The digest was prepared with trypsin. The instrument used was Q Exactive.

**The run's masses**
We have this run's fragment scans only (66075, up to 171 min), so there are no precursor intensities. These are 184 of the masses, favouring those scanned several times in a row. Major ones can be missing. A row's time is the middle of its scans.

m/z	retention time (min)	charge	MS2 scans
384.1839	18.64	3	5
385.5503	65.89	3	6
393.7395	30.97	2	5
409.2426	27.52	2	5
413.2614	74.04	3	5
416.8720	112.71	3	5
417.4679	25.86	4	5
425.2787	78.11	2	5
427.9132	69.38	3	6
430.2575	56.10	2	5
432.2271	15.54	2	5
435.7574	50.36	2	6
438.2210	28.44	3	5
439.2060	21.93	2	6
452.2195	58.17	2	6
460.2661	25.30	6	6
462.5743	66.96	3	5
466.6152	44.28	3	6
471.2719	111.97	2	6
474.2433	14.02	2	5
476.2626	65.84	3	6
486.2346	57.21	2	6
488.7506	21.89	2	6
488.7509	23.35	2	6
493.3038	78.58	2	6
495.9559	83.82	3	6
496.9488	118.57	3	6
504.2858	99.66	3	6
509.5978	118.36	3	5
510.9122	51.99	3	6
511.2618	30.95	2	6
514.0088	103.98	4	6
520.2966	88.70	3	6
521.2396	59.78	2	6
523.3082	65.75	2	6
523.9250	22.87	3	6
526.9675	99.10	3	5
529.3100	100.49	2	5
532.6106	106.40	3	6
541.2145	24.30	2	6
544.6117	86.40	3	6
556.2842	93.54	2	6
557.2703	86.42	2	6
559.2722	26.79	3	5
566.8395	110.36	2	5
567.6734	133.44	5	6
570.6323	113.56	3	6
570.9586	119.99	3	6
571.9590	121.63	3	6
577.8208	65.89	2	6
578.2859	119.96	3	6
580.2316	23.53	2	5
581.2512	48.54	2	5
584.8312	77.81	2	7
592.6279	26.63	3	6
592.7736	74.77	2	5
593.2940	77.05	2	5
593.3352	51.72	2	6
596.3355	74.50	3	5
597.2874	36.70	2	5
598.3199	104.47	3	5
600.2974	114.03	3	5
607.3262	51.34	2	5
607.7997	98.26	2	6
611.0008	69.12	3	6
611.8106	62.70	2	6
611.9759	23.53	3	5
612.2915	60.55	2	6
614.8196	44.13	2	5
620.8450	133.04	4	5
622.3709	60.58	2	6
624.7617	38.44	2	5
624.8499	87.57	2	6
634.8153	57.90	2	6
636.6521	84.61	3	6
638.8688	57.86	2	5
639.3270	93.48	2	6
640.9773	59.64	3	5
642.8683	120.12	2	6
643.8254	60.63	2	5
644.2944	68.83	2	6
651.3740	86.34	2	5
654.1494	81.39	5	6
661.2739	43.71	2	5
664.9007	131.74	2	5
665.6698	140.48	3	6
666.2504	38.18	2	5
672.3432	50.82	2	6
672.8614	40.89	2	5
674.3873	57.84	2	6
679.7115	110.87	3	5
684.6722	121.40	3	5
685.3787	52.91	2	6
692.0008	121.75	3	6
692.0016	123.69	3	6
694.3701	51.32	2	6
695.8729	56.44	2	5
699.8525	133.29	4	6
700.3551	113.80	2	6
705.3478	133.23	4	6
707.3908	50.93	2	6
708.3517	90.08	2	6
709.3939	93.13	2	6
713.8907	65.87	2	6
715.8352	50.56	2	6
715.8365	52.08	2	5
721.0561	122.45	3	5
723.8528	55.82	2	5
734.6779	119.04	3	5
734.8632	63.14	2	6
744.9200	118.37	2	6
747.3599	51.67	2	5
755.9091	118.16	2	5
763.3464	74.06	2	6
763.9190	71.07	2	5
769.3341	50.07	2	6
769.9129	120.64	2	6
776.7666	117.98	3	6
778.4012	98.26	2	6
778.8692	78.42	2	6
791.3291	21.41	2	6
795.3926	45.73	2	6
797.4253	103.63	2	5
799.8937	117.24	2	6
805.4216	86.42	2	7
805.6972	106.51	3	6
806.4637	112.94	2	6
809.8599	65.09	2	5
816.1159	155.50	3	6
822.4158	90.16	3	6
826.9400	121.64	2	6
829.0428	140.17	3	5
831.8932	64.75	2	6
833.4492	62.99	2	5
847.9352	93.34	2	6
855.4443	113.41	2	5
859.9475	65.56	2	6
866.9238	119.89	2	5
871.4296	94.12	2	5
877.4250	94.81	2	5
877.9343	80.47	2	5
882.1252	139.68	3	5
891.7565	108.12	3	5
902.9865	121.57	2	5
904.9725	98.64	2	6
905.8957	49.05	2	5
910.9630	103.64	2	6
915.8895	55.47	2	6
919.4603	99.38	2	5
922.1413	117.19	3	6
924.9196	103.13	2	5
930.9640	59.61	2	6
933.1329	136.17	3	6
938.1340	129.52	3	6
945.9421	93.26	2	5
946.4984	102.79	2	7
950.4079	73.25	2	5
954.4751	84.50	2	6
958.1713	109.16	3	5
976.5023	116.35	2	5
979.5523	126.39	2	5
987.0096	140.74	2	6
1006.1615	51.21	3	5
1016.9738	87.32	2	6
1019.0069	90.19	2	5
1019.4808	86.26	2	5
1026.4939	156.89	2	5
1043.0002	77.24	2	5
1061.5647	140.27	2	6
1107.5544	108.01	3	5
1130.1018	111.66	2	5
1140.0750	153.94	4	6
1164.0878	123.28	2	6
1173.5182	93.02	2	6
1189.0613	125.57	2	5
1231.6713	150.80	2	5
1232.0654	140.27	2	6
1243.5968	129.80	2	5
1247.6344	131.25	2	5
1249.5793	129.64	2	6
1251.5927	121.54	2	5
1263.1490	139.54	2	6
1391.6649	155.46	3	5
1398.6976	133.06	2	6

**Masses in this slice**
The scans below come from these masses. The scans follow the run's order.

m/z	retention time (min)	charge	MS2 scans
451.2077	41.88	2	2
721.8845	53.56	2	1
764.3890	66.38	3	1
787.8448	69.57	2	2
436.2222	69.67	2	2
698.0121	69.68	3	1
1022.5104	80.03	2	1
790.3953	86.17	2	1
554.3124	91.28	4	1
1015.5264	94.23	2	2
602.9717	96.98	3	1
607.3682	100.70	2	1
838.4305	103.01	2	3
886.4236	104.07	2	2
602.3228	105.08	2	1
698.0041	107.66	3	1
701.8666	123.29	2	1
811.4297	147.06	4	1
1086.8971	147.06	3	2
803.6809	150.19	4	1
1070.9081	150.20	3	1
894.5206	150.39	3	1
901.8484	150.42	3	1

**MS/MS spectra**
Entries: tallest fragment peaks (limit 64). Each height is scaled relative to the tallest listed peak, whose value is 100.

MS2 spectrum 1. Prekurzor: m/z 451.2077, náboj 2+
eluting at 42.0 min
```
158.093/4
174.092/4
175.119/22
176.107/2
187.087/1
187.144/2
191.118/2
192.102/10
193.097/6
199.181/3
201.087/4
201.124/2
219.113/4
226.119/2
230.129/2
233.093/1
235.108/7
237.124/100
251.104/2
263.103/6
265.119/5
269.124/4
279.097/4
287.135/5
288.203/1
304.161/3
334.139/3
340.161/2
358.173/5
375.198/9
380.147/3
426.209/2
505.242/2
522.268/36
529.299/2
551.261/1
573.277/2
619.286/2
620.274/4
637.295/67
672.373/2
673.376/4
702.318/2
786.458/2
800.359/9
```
Peptide: YTDFAER
Probability correct: 95%
Annotation: 158.09 = y1-NH3, 175.12 = y1, 191.12 = int(FA-CO), 201.09 = int(AE), 219.11 = int(FA), 235.11 = int(DF-CO), 237.12 = a2, 263.10 = int(DF), 265.12 = b2, 287.14 = y2-NH3, 304.16 = y2, 334.14 = int(DFA), 358.17 = y3-NH3, 375.20 = y3, 380.15 = b3, 505.24 = y4-NH3, 522.27 = y4, 619.29 = y5-H2O, 620.27 = y5-NH3, 637.30 = y5

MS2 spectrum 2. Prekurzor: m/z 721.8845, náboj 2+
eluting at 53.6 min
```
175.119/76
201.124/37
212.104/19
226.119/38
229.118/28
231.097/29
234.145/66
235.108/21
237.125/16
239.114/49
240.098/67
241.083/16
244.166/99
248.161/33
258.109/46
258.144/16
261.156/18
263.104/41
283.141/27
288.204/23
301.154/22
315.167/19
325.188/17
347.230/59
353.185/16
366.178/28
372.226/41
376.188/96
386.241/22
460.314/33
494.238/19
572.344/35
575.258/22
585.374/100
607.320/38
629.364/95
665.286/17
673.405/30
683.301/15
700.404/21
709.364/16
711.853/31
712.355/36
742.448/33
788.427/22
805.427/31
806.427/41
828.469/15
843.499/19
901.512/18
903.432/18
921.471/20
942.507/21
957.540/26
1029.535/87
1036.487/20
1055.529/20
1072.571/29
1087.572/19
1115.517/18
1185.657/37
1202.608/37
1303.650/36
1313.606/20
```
Peptide: VGSGLSNQDPTVLR
Probability correct: 99%
Annotation: 175.12 = y1, 226.12 = b3-H2O, 283.14 = b4-H2O, 288.20 = y2, 301.15 = b4, 585.37 = y5, 700.40 = y6, 828.47 = y7, 942.51 = y8, 1029.54 = y9

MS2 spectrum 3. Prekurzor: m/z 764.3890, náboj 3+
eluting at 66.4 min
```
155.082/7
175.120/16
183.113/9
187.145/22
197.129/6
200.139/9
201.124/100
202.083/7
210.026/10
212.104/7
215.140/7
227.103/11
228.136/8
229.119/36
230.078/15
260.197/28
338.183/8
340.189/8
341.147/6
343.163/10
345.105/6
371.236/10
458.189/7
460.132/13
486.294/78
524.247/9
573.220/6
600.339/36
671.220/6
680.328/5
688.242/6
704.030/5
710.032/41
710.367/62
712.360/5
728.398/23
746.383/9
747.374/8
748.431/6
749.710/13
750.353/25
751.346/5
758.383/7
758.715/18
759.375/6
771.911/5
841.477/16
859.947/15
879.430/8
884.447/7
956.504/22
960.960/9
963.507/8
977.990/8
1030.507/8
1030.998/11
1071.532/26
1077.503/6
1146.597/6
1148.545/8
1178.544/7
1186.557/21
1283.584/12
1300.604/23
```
Peptide: TIRYTIQSYASTRPEGERY
Probability correct: 90%
Annotation: 187.15 = a2, 197.13 = b2-H2O, 215.14 = b2, 338.18 = y2, 371.24 = b3, 524.25 = y4, 748.43 = b6, 750.35 = y6, 758.38 = precursor-H2O+++, 758.72 = precursor-NH3+++, 879.43 = y15++, 884.45 = b15++, 960.96 = y16++, 963.51 = b8, 1030.51 = y17-NH3++, 1077.50 = y9-NH3, 1148.55 = y10-NH3

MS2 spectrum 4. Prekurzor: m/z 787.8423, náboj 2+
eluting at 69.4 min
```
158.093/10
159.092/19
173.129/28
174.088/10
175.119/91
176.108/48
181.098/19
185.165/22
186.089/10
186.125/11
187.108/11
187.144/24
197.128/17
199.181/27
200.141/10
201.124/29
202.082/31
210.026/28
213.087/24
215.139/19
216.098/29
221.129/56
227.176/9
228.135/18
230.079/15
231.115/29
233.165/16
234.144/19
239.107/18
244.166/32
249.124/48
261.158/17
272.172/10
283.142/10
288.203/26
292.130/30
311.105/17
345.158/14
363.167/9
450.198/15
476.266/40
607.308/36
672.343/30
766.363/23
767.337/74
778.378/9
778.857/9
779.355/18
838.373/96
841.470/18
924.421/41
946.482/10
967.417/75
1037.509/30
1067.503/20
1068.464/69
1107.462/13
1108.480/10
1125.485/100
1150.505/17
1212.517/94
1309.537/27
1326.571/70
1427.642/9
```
Peptide: FTNSGTEAC(+57.02)MGMLR
Probability correct: 99%
Annotation: 158.09 = y1-NH3, 174.09 = int(NS-CO), 175.12 = y1, 202.08 = int(NS), 216.10 = int(TN), 221.13 = a2, 231.12 = b2-H2O, 249.12 = b2, 288.20 = y2, 345.16 = b3-H2O, 363.17 = b3, 450.20 = b4, 476.27 = y4, 607.31 = y5, 767.34 = y6, 838.37 = y7, 967.42 = y8, 1068.46 = y9, 1125.49 = y10, 1212.52 = y11, 1309.54 = y12-NH3, 1326.57 = y12

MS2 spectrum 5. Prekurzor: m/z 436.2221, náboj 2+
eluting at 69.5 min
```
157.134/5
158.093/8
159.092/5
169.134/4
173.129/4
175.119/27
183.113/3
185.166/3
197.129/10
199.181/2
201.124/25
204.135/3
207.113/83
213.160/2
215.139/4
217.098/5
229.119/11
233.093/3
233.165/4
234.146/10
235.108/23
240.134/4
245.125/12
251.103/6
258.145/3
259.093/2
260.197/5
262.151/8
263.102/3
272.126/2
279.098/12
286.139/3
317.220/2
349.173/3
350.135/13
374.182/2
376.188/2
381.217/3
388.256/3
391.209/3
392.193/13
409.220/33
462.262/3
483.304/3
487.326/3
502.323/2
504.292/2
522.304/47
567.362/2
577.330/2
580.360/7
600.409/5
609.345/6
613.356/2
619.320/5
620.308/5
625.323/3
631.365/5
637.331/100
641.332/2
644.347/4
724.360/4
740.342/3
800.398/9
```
Peptide: AYDIFSR
Probability correct: 95%
Annotation: 158.09 = y1-NH3, 175.12 = y1, 201.12 = int(DI-CO), 207.11 = a2, 217.10 = b2-H2O, 229.12 = int(DI), 235.11 = b2, 245.13 = y2-NH3, 251.10 = int(YD-CO), 262.15 = y2, 279.10 = int(YD), 350.14 = b3, 376.19 = int(DIF), 391.21 = y3-H2O, 392.19 = y3-NH3, 409.22 = y3, 504.29 = y4-H2O, 522.30 = y4, 619.32 = y5-H2O, 620.31 = y5-NH3, 637.33 = y5, 800.40 = y6

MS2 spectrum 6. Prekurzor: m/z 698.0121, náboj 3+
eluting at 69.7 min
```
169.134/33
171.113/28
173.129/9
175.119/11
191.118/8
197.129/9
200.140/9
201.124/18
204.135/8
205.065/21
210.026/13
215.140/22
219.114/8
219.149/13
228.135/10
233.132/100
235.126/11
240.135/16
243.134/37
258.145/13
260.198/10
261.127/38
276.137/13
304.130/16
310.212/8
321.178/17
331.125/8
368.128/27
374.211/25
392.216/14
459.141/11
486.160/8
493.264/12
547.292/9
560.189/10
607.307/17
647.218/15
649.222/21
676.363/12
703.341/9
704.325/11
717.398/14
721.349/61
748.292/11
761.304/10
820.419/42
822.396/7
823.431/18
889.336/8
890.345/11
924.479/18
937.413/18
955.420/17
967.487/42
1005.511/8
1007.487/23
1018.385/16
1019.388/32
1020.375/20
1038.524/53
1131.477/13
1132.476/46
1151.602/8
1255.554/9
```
Peptide: AVSIM(+15.99)KAC(+47.98)SVAFVNNTASSK
Probability correct: 85%
Lower-ranked matches: something else (prob. 15%)
Annotation: 171.11 = b2, 240.14 = b3-H2O, 258.15 = b3, 321.18 = y3, 392.22 = y4, 493.26 = y5, 607.31 = y6, 703.34 = y7-H2O, 704.33 = y7-NH3, 717.40 = b7, 721.35 = y7, 820.42 = y8, 937.41 = b9-H2O, 955.42 = b9, 967.49 = y9, 1038.52 = y10

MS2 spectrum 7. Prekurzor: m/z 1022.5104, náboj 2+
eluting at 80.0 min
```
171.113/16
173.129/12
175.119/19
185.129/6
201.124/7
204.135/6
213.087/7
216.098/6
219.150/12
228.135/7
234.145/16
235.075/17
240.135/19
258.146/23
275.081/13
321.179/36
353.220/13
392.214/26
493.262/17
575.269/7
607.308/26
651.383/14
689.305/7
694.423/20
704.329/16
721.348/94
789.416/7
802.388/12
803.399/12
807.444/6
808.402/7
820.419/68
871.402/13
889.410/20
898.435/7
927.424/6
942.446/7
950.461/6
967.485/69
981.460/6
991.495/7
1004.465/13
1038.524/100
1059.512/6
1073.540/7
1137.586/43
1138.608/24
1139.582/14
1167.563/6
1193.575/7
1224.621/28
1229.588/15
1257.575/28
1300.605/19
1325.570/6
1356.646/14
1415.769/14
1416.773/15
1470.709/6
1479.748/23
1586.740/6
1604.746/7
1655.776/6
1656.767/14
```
Relative to scan 6, the neutral mass is about 48.01 Da lighter. Shared peaks include that scan's b3, y3, y4, y5, y6, y7, y9 and y10.
Peptide: AVSIM(+15.99)KACSVAFVNNTASSK
Probability correct: 90%
Annotation: 171.11 = b2, 173.13 = int(SI-CO), 201.12 = int(SI), 216.10 = int(NT), 234.15 = y2, 240.14 = b3-H2O, 258.15 = b3, 321.18 = y3, 353.22 = b4-H2O, 392.21 = y4, 493.26 = y5, 607.31 = y6, 704.33 = y7-NH3, 721.35 = y7, 950.46 = y9-NH3, 967.49 = y9, 1038.52 = y10, 1137.59 = y11, 1224.62 = b12, 1655.78 = y16-H2O, 1656.77 = y16-NH3

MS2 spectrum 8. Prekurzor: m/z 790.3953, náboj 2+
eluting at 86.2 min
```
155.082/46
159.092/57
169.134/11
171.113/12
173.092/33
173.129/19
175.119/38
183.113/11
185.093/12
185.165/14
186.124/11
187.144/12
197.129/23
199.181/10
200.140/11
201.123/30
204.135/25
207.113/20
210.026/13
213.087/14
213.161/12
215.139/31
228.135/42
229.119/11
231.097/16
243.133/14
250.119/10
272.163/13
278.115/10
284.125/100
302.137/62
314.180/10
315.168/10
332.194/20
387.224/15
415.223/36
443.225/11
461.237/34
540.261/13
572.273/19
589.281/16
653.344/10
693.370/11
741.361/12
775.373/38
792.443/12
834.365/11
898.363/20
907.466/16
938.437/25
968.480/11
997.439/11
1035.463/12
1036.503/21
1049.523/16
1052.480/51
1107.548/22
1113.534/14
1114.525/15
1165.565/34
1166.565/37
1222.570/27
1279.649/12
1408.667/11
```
Peptide: ATEIINYWQEQGK
Probability correct: 99%
Annotation: 155.08 = b2-H2O, 159.09 = immonium W, 173.09 = b2, 186.12 = y2-H2O, 200.14 = int(IN-CO), 204.14 = y2, 213.09 = int(TE-H2O), 215.14 = int(EI-CO), 228.14 = int(IN), 231.10 = int(TE), 243.13 = int(EI), 250.12 = int(NY-CO), 278.12 = int(NY), 284.13 = b3-H2O, 302.14 = b3, 314.18 = y3-H2O, 315.17 = y3-NH3, 332.19 = y3, 387.22 = a4, 415.22 = b4, 443.23 = y4-H2O, 461.24 = y4, 572.27 = y5-NH3, 775.37 = y6, 938.44 = y7, 1035.46 = y8-NH3, 1052.48 = y8, 1165.57 = y9, 1166.57 = y9 iso1

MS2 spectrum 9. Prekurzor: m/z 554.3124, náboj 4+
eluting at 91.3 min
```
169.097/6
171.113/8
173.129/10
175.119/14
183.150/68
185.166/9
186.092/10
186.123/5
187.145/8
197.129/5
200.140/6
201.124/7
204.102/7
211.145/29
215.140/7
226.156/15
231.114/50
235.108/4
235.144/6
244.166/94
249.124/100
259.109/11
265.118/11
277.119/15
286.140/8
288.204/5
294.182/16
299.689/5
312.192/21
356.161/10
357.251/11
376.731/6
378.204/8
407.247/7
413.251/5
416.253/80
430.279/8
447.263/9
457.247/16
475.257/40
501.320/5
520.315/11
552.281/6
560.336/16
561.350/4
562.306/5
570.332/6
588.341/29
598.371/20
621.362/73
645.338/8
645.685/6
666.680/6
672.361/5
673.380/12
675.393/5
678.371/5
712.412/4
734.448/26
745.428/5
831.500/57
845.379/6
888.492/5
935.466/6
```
Peptide: unidentified

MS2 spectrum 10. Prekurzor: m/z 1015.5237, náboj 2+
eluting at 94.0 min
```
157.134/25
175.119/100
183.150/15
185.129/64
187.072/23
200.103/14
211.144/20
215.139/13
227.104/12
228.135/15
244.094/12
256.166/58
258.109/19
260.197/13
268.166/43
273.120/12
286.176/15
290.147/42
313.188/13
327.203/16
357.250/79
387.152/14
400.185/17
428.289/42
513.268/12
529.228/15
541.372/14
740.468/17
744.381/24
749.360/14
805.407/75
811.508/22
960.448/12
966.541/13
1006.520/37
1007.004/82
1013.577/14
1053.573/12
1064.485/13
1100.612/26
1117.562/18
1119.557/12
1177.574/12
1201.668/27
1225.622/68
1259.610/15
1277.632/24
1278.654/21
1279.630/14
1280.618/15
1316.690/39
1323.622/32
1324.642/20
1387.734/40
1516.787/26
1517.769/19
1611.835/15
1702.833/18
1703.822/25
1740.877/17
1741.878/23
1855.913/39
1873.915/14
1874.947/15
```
Peptide: RYVSYALLSGDSSVLEDR
Probability correct: 90%
Annotation: 175.12 = y1, 273.12 = y2-NH3, 290.15 = y2, 805.41 = y7, 966.54 = b8, 1006.52 = precursor-H2O++, 1007.00 = precursor-NH3++, 1053.57 = b9, 1064.49 = y10, 1177.57 = y11, 1225.62 = b11, 1611.84 = b15, 1740.88 = b16, 1741.88 = b16 iso1, 1855.91 = b17, 1873.92 = y17

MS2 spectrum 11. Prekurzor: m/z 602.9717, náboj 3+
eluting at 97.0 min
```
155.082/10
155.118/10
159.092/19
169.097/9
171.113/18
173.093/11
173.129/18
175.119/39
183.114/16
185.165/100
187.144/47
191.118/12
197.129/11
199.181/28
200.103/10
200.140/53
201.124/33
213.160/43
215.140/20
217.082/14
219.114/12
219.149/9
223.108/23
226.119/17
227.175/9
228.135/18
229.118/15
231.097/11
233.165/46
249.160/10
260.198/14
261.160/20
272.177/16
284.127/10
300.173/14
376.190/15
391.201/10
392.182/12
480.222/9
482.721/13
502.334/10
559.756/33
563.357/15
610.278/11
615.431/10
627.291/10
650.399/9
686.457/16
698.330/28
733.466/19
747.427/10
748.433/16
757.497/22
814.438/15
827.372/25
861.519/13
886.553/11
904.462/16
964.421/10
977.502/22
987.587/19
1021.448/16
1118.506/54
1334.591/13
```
Peptide: LVFLDTPGHEAFSSMR
Probability correct: 99%
Annotation: 175.12 = y1, 185.17 = a2, 213.16 = b2, 376.19 = int(FLD), 480.22 = y4, 482.72 = y8++, 559.76 = y10++, 610.28 = y11++, 627.29 = y5, 698.33 = y6, 827.37 = y7, 964.42 = y8, 1021.45 = y9, 1118.51 = y10, 1334.59 = y12

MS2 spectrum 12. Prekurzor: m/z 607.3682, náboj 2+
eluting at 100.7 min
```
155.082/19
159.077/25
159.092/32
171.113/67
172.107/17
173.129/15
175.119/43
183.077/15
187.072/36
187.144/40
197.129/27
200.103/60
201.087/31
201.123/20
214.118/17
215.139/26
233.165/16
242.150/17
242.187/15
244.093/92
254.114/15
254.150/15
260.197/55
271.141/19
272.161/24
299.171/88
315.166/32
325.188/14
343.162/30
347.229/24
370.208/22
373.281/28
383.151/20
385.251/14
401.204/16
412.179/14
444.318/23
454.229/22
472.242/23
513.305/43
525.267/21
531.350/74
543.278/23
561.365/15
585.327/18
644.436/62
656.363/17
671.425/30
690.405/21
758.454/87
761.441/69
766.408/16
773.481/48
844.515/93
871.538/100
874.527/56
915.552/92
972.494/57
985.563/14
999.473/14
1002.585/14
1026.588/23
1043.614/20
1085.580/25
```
Peptide: GIQAAEISAILK
Probability correct: 99%
Annotation: 171.11 = b2, 242.19 = y2-H2O, 254.15 = int(ISA-H2O), 260.20 = y2, 271.14 = int(QAA), 272.16 = int(ISA), 299.17 = b3, 370.21 = b4, 373.28 = y3, 401.20 = int(AEIS), 444.32 = y4, 513.31 = y10-H2O++, 531.35 = y5, 644.44 = y6, 773.48 = y7, 844.52 = y8, 915.55 = y9, 1026.59 = y10-NH3, 1043.61 = y10

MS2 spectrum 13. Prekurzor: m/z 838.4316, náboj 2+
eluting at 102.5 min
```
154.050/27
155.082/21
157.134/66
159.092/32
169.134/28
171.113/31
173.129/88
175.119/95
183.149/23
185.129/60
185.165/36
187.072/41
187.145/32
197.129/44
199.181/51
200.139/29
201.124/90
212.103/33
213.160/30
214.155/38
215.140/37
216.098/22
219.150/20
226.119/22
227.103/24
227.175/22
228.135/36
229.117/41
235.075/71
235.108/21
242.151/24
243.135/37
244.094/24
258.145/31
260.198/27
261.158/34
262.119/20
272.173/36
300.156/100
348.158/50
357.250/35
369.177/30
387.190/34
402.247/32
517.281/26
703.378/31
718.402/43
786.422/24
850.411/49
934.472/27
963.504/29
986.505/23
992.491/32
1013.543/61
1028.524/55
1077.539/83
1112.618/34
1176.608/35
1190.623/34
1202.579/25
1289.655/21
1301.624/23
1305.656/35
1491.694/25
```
Peptide: SLGELVNLM(+15.99)SVDVQR
Probability correct: 90%
Annotation: 173.13 = a2, 175.12 = y1, 201.12 = b2, 258.15 = b3, 300.16 = int(LGE), 348.16 = int(LM(+15.99)S), 369.18 = b4-H2O, 387.19 = b4, 402.25 = y3, 703.38 = y6, 850.41 = y7, 963.50 = y8, 1013.54 = y9-CH4SO, 1077.54 = y9, 1176.61 = y10

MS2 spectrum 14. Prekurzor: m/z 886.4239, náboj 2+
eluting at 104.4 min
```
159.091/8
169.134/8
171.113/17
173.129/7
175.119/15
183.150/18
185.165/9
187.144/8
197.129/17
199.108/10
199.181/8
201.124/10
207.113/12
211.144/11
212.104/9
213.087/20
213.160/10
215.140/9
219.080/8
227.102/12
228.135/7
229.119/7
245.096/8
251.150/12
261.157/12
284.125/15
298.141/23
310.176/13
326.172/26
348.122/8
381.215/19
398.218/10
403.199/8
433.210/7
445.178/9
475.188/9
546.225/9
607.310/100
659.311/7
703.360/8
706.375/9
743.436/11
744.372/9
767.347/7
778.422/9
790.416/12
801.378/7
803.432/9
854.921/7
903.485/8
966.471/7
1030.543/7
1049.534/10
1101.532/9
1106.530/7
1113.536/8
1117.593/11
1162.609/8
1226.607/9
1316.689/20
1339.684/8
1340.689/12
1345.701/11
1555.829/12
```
Peptide: TPM(+15.99)EALMIM(+31.99)VPEAYK
Probability correct: 50%
Lower-ranked matches: TPM(+15.99)EALM(+31.99)IMVPEAYK (prob. 40%)
Annotation for the first candidate: 171.11 = a2, 199.11 = b2, 298.14 = int(PEA), 310.18 = y2, 326.17 = int(VPE), 348.12 = int(M(+15.99)EA), 381.22 = y3, 445.18 = int(PM(+15.99)EA), 475.19 = b4, 546.23 = b5, 607.31 = y5, 659.31 = b6, 706.38 = y6, 1101.53 = b10-CH4SO, 1113.54 = y9, 1226.61 = y10

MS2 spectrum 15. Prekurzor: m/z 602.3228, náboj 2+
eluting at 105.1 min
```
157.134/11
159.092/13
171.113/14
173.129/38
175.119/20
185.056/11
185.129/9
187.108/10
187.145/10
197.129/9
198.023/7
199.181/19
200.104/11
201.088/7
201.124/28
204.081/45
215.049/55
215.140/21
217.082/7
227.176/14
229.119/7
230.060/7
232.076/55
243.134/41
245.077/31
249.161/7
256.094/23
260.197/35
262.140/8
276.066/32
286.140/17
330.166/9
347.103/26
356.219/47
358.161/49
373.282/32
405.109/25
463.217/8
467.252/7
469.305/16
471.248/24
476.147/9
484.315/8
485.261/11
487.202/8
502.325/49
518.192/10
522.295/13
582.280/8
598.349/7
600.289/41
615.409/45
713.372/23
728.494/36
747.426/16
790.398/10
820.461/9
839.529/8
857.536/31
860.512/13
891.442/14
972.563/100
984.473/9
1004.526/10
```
Peptide: AC(+57.02)DELIELIK
Probability correct: 99%
Annotation: 204.08 = a2, 232.08 = b2, 260.20 = y2, 347.10 = b3, 356.22 = int(ELI), 358.16 = int(DEL), 373.28 = y3, 405.11 = int(C(+57.02)DE), 469.31 = int(LIEL), 471.25 = int(DELI), 476.15 = b4, 484.32 = y4-H2O, 485.26 = int(ELIE), 502.33 = y4, 518.19 = int(C(+57.02)DEL), 615.41 = y5, 728.49 = y6, 839.53 = y7-H2O, 857.54 = y7, 972.56 = y8

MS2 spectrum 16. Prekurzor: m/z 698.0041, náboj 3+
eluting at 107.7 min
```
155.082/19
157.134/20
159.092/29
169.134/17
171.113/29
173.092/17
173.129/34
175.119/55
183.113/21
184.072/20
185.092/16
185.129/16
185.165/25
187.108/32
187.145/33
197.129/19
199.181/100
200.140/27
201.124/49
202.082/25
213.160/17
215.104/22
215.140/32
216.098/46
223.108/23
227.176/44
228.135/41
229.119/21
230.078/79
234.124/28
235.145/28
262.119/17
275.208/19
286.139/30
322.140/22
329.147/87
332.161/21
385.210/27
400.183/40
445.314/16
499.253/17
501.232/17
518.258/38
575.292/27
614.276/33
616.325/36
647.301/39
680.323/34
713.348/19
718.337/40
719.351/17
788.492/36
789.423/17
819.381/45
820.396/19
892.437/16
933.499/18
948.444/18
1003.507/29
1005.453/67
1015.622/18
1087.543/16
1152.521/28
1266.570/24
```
Peptide: not identified

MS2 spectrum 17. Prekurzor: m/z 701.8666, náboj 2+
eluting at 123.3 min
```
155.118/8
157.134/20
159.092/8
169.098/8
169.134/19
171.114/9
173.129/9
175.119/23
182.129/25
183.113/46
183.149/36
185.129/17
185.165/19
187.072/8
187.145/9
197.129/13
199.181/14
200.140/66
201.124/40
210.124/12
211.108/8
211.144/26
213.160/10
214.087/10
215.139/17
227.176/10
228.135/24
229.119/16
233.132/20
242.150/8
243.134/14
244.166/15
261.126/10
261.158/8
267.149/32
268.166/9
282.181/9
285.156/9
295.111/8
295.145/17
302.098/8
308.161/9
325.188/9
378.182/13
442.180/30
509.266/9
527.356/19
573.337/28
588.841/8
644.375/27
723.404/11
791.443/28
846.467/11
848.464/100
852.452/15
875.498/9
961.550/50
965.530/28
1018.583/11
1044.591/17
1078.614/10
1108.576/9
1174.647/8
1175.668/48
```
Peptide: FFM(+15.99)IGFAPLTSR
Probability correct: 99%
Annotation: 175.12 = y1, 267.15 = a2, 282.18 = int(APL), 295.15 = b2, 378.18 = b3-CH4SO, 442.18 = b3, 573.34 = y5, 644.38 = y6, 791.44 = y7, 848.46 = y8, 961.55 = y9, 1044.59 = y10-CH4SO, 1108.58 = y10

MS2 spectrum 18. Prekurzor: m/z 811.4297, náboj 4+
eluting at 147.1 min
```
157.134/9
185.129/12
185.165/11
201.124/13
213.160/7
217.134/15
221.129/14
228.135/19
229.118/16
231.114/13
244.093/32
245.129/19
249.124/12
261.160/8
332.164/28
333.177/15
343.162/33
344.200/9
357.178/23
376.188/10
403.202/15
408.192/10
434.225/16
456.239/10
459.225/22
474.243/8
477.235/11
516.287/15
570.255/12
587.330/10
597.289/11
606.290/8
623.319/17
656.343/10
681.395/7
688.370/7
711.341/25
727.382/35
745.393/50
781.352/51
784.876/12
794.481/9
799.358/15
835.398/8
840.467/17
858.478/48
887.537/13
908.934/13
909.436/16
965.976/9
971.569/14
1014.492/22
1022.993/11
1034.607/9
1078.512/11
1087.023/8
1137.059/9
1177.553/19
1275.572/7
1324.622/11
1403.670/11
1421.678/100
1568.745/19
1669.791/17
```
Peptide: IAM(+15.99)LAATGLIVQDLFTFPFYSKW(+15.99)YTGEK
Probability correct: 75%
Lower-ranked matches: something else (prob. 25%)
Annotation: 157.13 = a2, 185.13 = b2, 185.17 = int(IV-CO), 201.12 = int(DL-CO), 213.16 = int(IV), 217.13 = int(FP-CO), 221.13 = int(FT-CO), 228.14 = int(VQ), 229.12 = int(DL), 231.11 = int(FT-H2O), 244.09 = int(QD), 245.13 = int(FP), 249.12 = int(FT), 261.16 = int(LF), 332.16 = b3, 333.18 = y3, 343.16 = int(VQD), 357.18 = int(QDL), 376.19 = int(DLF), 403.20 = int(AM(+15.99)LA), 408.19 = int(PFY), 434.23 = y4, 477.24 = int(DLFT), 516.29 = b5, 597.29 = y5, 606.29 = y14+++, 623.32 = int(PFYSK), 681.40 = b8-CH4SO, 688.37 = b7, 711.34 = y11++, 727.38 = b8-H2O, 745.39 = b8, 781.35 = y6-H2O, 784.88 = y12++, 794.48 = b9-CH4SO, 799.36 = y6, 835.40 = y13++, 840.47 = b9-H2O, 858.48 = b9, 908.93 = y14++, 909.44 = y14++ iso1, 971.57 = b10, 1014.49 = y8, 1022.99 = y16++, 1078.51 = y17-NH3++, 1087.02 = y17++, 1177.55 = y9, 1324.62 = y10, 1403.67 = y11-H2O, 1421.68 = y11, 1568.75 = y12, 1669.79 = y13

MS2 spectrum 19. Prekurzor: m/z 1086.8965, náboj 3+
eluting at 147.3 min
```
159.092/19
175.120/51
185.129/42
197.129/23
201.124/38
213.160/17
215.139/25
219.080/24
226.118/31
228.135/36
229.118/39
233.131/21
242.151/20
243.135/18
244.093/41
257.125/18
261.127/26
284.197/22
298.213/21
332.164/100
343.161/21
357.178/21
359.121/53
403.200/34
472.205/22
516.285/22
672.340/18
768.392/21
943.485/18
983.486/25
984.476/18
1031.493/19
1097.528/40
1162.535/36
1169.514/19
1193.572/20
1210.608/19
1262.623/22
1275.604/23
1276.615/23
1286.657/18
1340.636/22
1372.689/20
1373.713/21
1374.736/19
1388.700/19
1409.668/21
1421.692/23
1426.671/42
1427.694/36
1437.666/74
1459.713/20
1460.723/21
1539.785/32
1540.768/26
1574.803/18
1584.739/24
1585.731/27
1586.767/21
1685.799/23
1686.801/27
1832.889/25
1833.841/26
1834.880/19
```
Peptide: no confident match

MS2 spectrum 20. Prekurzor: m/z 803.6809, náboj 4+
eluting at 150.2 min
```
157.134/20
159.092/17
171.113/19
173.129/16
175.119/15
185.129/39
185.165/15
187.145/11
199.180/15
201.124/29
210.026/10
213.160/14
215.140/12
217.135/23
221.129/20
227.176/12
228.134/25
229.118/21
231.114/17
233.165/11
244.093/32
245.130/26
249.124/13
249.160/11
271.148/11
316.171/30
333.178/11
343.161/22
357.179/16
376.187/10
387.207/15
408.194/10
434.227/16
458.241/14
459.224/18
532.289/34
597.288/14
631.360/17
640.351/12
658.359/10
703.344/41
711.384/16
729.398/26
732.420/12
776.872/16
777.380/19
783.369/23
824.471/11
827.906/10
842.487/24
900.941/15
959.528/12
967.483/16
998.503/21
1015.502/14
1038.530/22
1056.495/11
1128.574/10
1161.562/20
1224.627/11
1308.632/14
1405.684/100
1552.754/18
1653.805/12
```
Peptide: IAMLAATGLIVQDLFTFPFYSKWYTGEK via the M+1 peak
Probability correct: 98%
Annotation: 157.13 = a2, 159.09 = immonium W, 171.11 = int(GL), 185.13 = b2, 185.17 = int(IV-CO), 199.18 = int(LI-CO), 201.12 = int(DL-CO), 213.16 = int(IV), 217.14 = int(FP-CO), 221.13 = int(FT-CO), 227.18 = int(LI), 228.13 = int(VQ), 229.12 = int(DL), 231.11 = int(FT-H2O), 244.09 = int(QD), 245.13 = int(FP), 249.12 = int(FT), 316.17 = b3, 333.18 = y3, 343.16 = int(VQD), 357.18 = int(QDL), 376.19 = int(DLF), 387.21 = int(AMLA), 408.19 = int(PFY), 434.23 = y4, 597.29 = y5, 703.34 = y11++, 711.38 = b8-H2O, 729.40 = b8, 776.87 = y12++, 777.38 = y12++ iso1, 783.37 = y6, 824.47 = b9-H2O, 842.49 = b9, 900.94 = y14++, 998.50 = y8, 1161.56 = y9, 1308.63 = y10, 1405.68 = y11, 1552.75 = y12, 1653.81 = y13

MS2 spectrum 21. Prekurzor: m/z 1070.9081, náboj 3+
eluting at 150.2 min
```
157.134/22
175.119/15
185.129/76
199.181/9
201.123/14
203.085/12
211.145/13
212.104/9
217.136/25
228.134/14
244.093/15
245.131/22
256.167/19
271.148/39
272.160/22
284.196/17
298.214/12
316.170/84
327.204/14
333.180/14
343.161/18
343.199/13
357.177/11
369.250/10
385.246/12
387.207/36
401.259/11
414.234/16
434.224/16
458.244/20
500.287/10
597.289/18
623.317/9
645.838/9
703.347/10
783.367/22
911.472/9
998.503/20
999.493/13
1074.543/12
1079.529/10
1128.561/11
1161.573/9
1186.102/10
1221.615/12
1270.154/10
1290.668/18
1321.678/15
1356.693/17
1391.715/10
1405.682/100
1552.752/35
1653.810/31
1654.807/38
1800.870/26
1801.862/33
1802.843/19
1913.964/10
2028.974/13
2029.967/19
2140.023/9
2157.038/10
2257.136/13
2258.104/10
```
Peptide: IAMLAATGLIVQDLFTFPFYSKWYTGEK
Probability correct: 99%
Annotation: 157.13 = a2, 185.13 = b2, 203.09 = int(AM), 217.14 = int(ML-CO), 228.13 = int(VQ), 244.09 = int(QD), 245.13 = int(ML), 256.17 = int(LAA), 272.16 = int(TGL), 284.20 = int(GLI), 316.17 = b3, 333.18 = y3, 343.16 = int(VQD), 343.20 = int(ATGL), 357.18 = int(QDL), 385.25 = int(TGLI), 387.21 = int(AMLA), 434.22 = y4, 500.29 = b5, 597.29 = y5, 623.32 = int(PFYSK), 703.35 = y11++, 783.37 = y6, 911.47 = y7, 998.50 = y8, 1128.56 = y18++, 1161.57 = y9, 1270.15 = y21++, 1391.72 = y24++, 1405.68 = y11, 1552.75 = y12, 1653.81 = y13, 1654.81 = y13 iso1, 1800.87 = y14, 1801.86 = y14 iso1, 1913.96 = y15, 2028.97 = y16, 2029.97 = y16 iso1, 2140.02 = y17-NH3, 2157.04 = y17

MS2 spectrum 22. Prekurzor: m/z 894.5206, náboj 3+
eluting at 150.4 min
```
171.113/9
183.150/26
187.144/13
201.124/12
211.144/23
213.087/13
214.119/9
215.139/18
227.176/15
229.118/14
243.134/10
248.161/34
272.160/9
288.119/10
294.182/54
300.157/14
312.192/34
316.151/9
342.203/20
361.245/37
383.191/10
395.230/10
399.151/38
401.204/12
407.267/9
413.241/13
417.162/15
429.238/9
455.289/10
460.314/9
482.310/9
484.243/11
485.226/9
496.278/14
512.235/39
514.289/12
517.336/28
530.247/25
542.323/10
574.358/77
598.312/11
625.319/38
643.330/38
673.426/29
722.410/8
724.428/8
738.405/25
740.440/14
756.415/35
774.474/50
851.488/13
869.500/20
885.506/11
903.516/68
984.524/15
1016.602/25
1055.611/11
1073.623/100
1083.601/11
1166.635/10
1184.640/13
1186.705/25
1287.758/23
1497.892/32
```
Peptide: ETADLLLLDVTPLTLGIETVGGVLTK
Probability correct: 99%
Annotation: 171.11 = int(LG), 183.15 = int(PL-CO), 187.14 = int(LT-CO), 201.12 = int(VT), 211.14 = int(PL), 213.09 = b2-H2O, 214.12 = int(VGG), 215.14 = int(LT), 227.18 = int(LL), 229.12 = int(DL), 243.13 = int(IE), 248.16 = y2, 272.16 = int(TLG), 288.12 = int(TAD), 294.18 = int(TPL-H2O), 300.16 = int(ADL), 312.19 = int(TPL), 316.15 = int(DVT), 342.20 = int(DLL), 361.25 = y3, 399.15 = b4-H2O, 401.20 = int(TADL), 413.24 = int(ADLL), 417.16 = b4, 429.24 = int(LDVT), 455.29 = int(DLLL), 460.31 = y4, 512.24 = b5-H2O, 517.34 = y5, 530.25 = b5, 574.36 = y6, 625.32 = b6-H2O, 643.33 = b6, 673.43 = y7, 738.41 = b7-H2O, 740.44 = y15-H2O++, 756.42 = b7, 774.47 = y8, 851.49 = b8-H2O, 869.50 = b8, 885.51 = y9-H2O, 903.52 = y9, 984.52 = b9, 1016.60 = y10, 1055.61 = y11-H2O, 1073.62 = y11, 1083.60 = b10, 1166.64 = b11-H2O, 1184.64 = b11, 1186.71 = y12, 1287.76 = y13, 1497.89 = y15

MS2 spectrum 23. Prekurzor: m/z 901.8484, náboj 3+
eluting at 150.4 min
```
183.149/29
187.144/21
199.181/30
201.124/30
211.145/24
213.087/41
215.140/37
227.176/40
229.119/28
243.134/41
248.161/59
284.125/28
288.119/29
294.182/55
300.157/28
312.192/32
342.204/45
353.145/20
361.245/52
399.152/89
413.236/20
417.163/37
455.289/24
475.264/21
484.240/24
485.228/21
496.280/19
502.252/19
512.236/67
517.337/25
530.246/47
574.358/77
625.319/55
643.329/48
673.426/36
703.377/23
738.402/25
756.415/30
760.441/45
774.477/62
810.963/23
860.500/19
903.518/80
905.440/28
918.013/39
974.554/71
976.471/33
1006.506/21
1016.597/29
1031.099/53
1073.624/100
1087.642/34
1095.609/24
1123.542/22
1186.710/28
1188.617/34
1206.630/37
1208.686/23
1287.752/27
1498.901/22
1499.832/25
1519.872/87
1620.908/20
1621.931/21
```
Peptide: no confident match

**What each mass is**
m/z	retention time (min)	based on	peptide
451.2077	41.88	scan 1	YTDFAER
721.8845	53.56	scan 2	VGSGLSNQDPTVLR
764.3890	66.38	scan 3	TIRYTIQSYASTRPEGERY
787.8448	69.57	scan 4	FTNSGTEAC(+57.02)MGMLR
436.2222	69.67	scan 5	AYDIFSR
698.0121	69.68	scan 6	AVSIM(+15.99)KAC(+47.98)SVAFVNNTASSK
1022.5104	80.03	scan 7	AVSIM(+15.99)KACSVAFVNNTASSK
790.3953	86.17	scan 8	ATEIINYWQEQGK
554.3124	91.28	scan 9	unassigned
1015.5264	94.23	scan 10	RYVSYALLSGDSSVLEDR
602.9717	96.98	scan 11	LVFLDTPGHEAFSSMR
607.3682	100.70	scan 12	GIQAAEISAILK
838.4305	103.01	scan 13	SLGELVNLM(+15.99)SVDVQR
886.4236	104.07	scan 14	TPM(+15.99)EALMIM(+31.99)VPEAYK (site uncertain)
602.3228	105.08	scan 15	AC(+57.02)DELIELIK
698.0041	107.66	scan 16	unassigned
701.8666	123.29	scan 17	FFM(+15.99)IGFAPLTSR
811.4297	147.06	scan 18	IAM(+15.99)LAATGLIVQDLFTFPFYSKW(+15.99)YTGEK (uncertain)
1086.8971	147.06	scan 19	unassigned
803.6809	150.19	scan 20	IAMLAATGLIVQDLFTFPFYSKWYTGEK via the M+1 peak
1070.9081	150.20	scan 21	IAMLAATGLIVQDLFTFPFYSKWYTGEK
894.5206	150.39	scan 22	ETADLLLLDVTPLTLGIETVGGVLTK
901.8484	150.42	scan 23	unassigned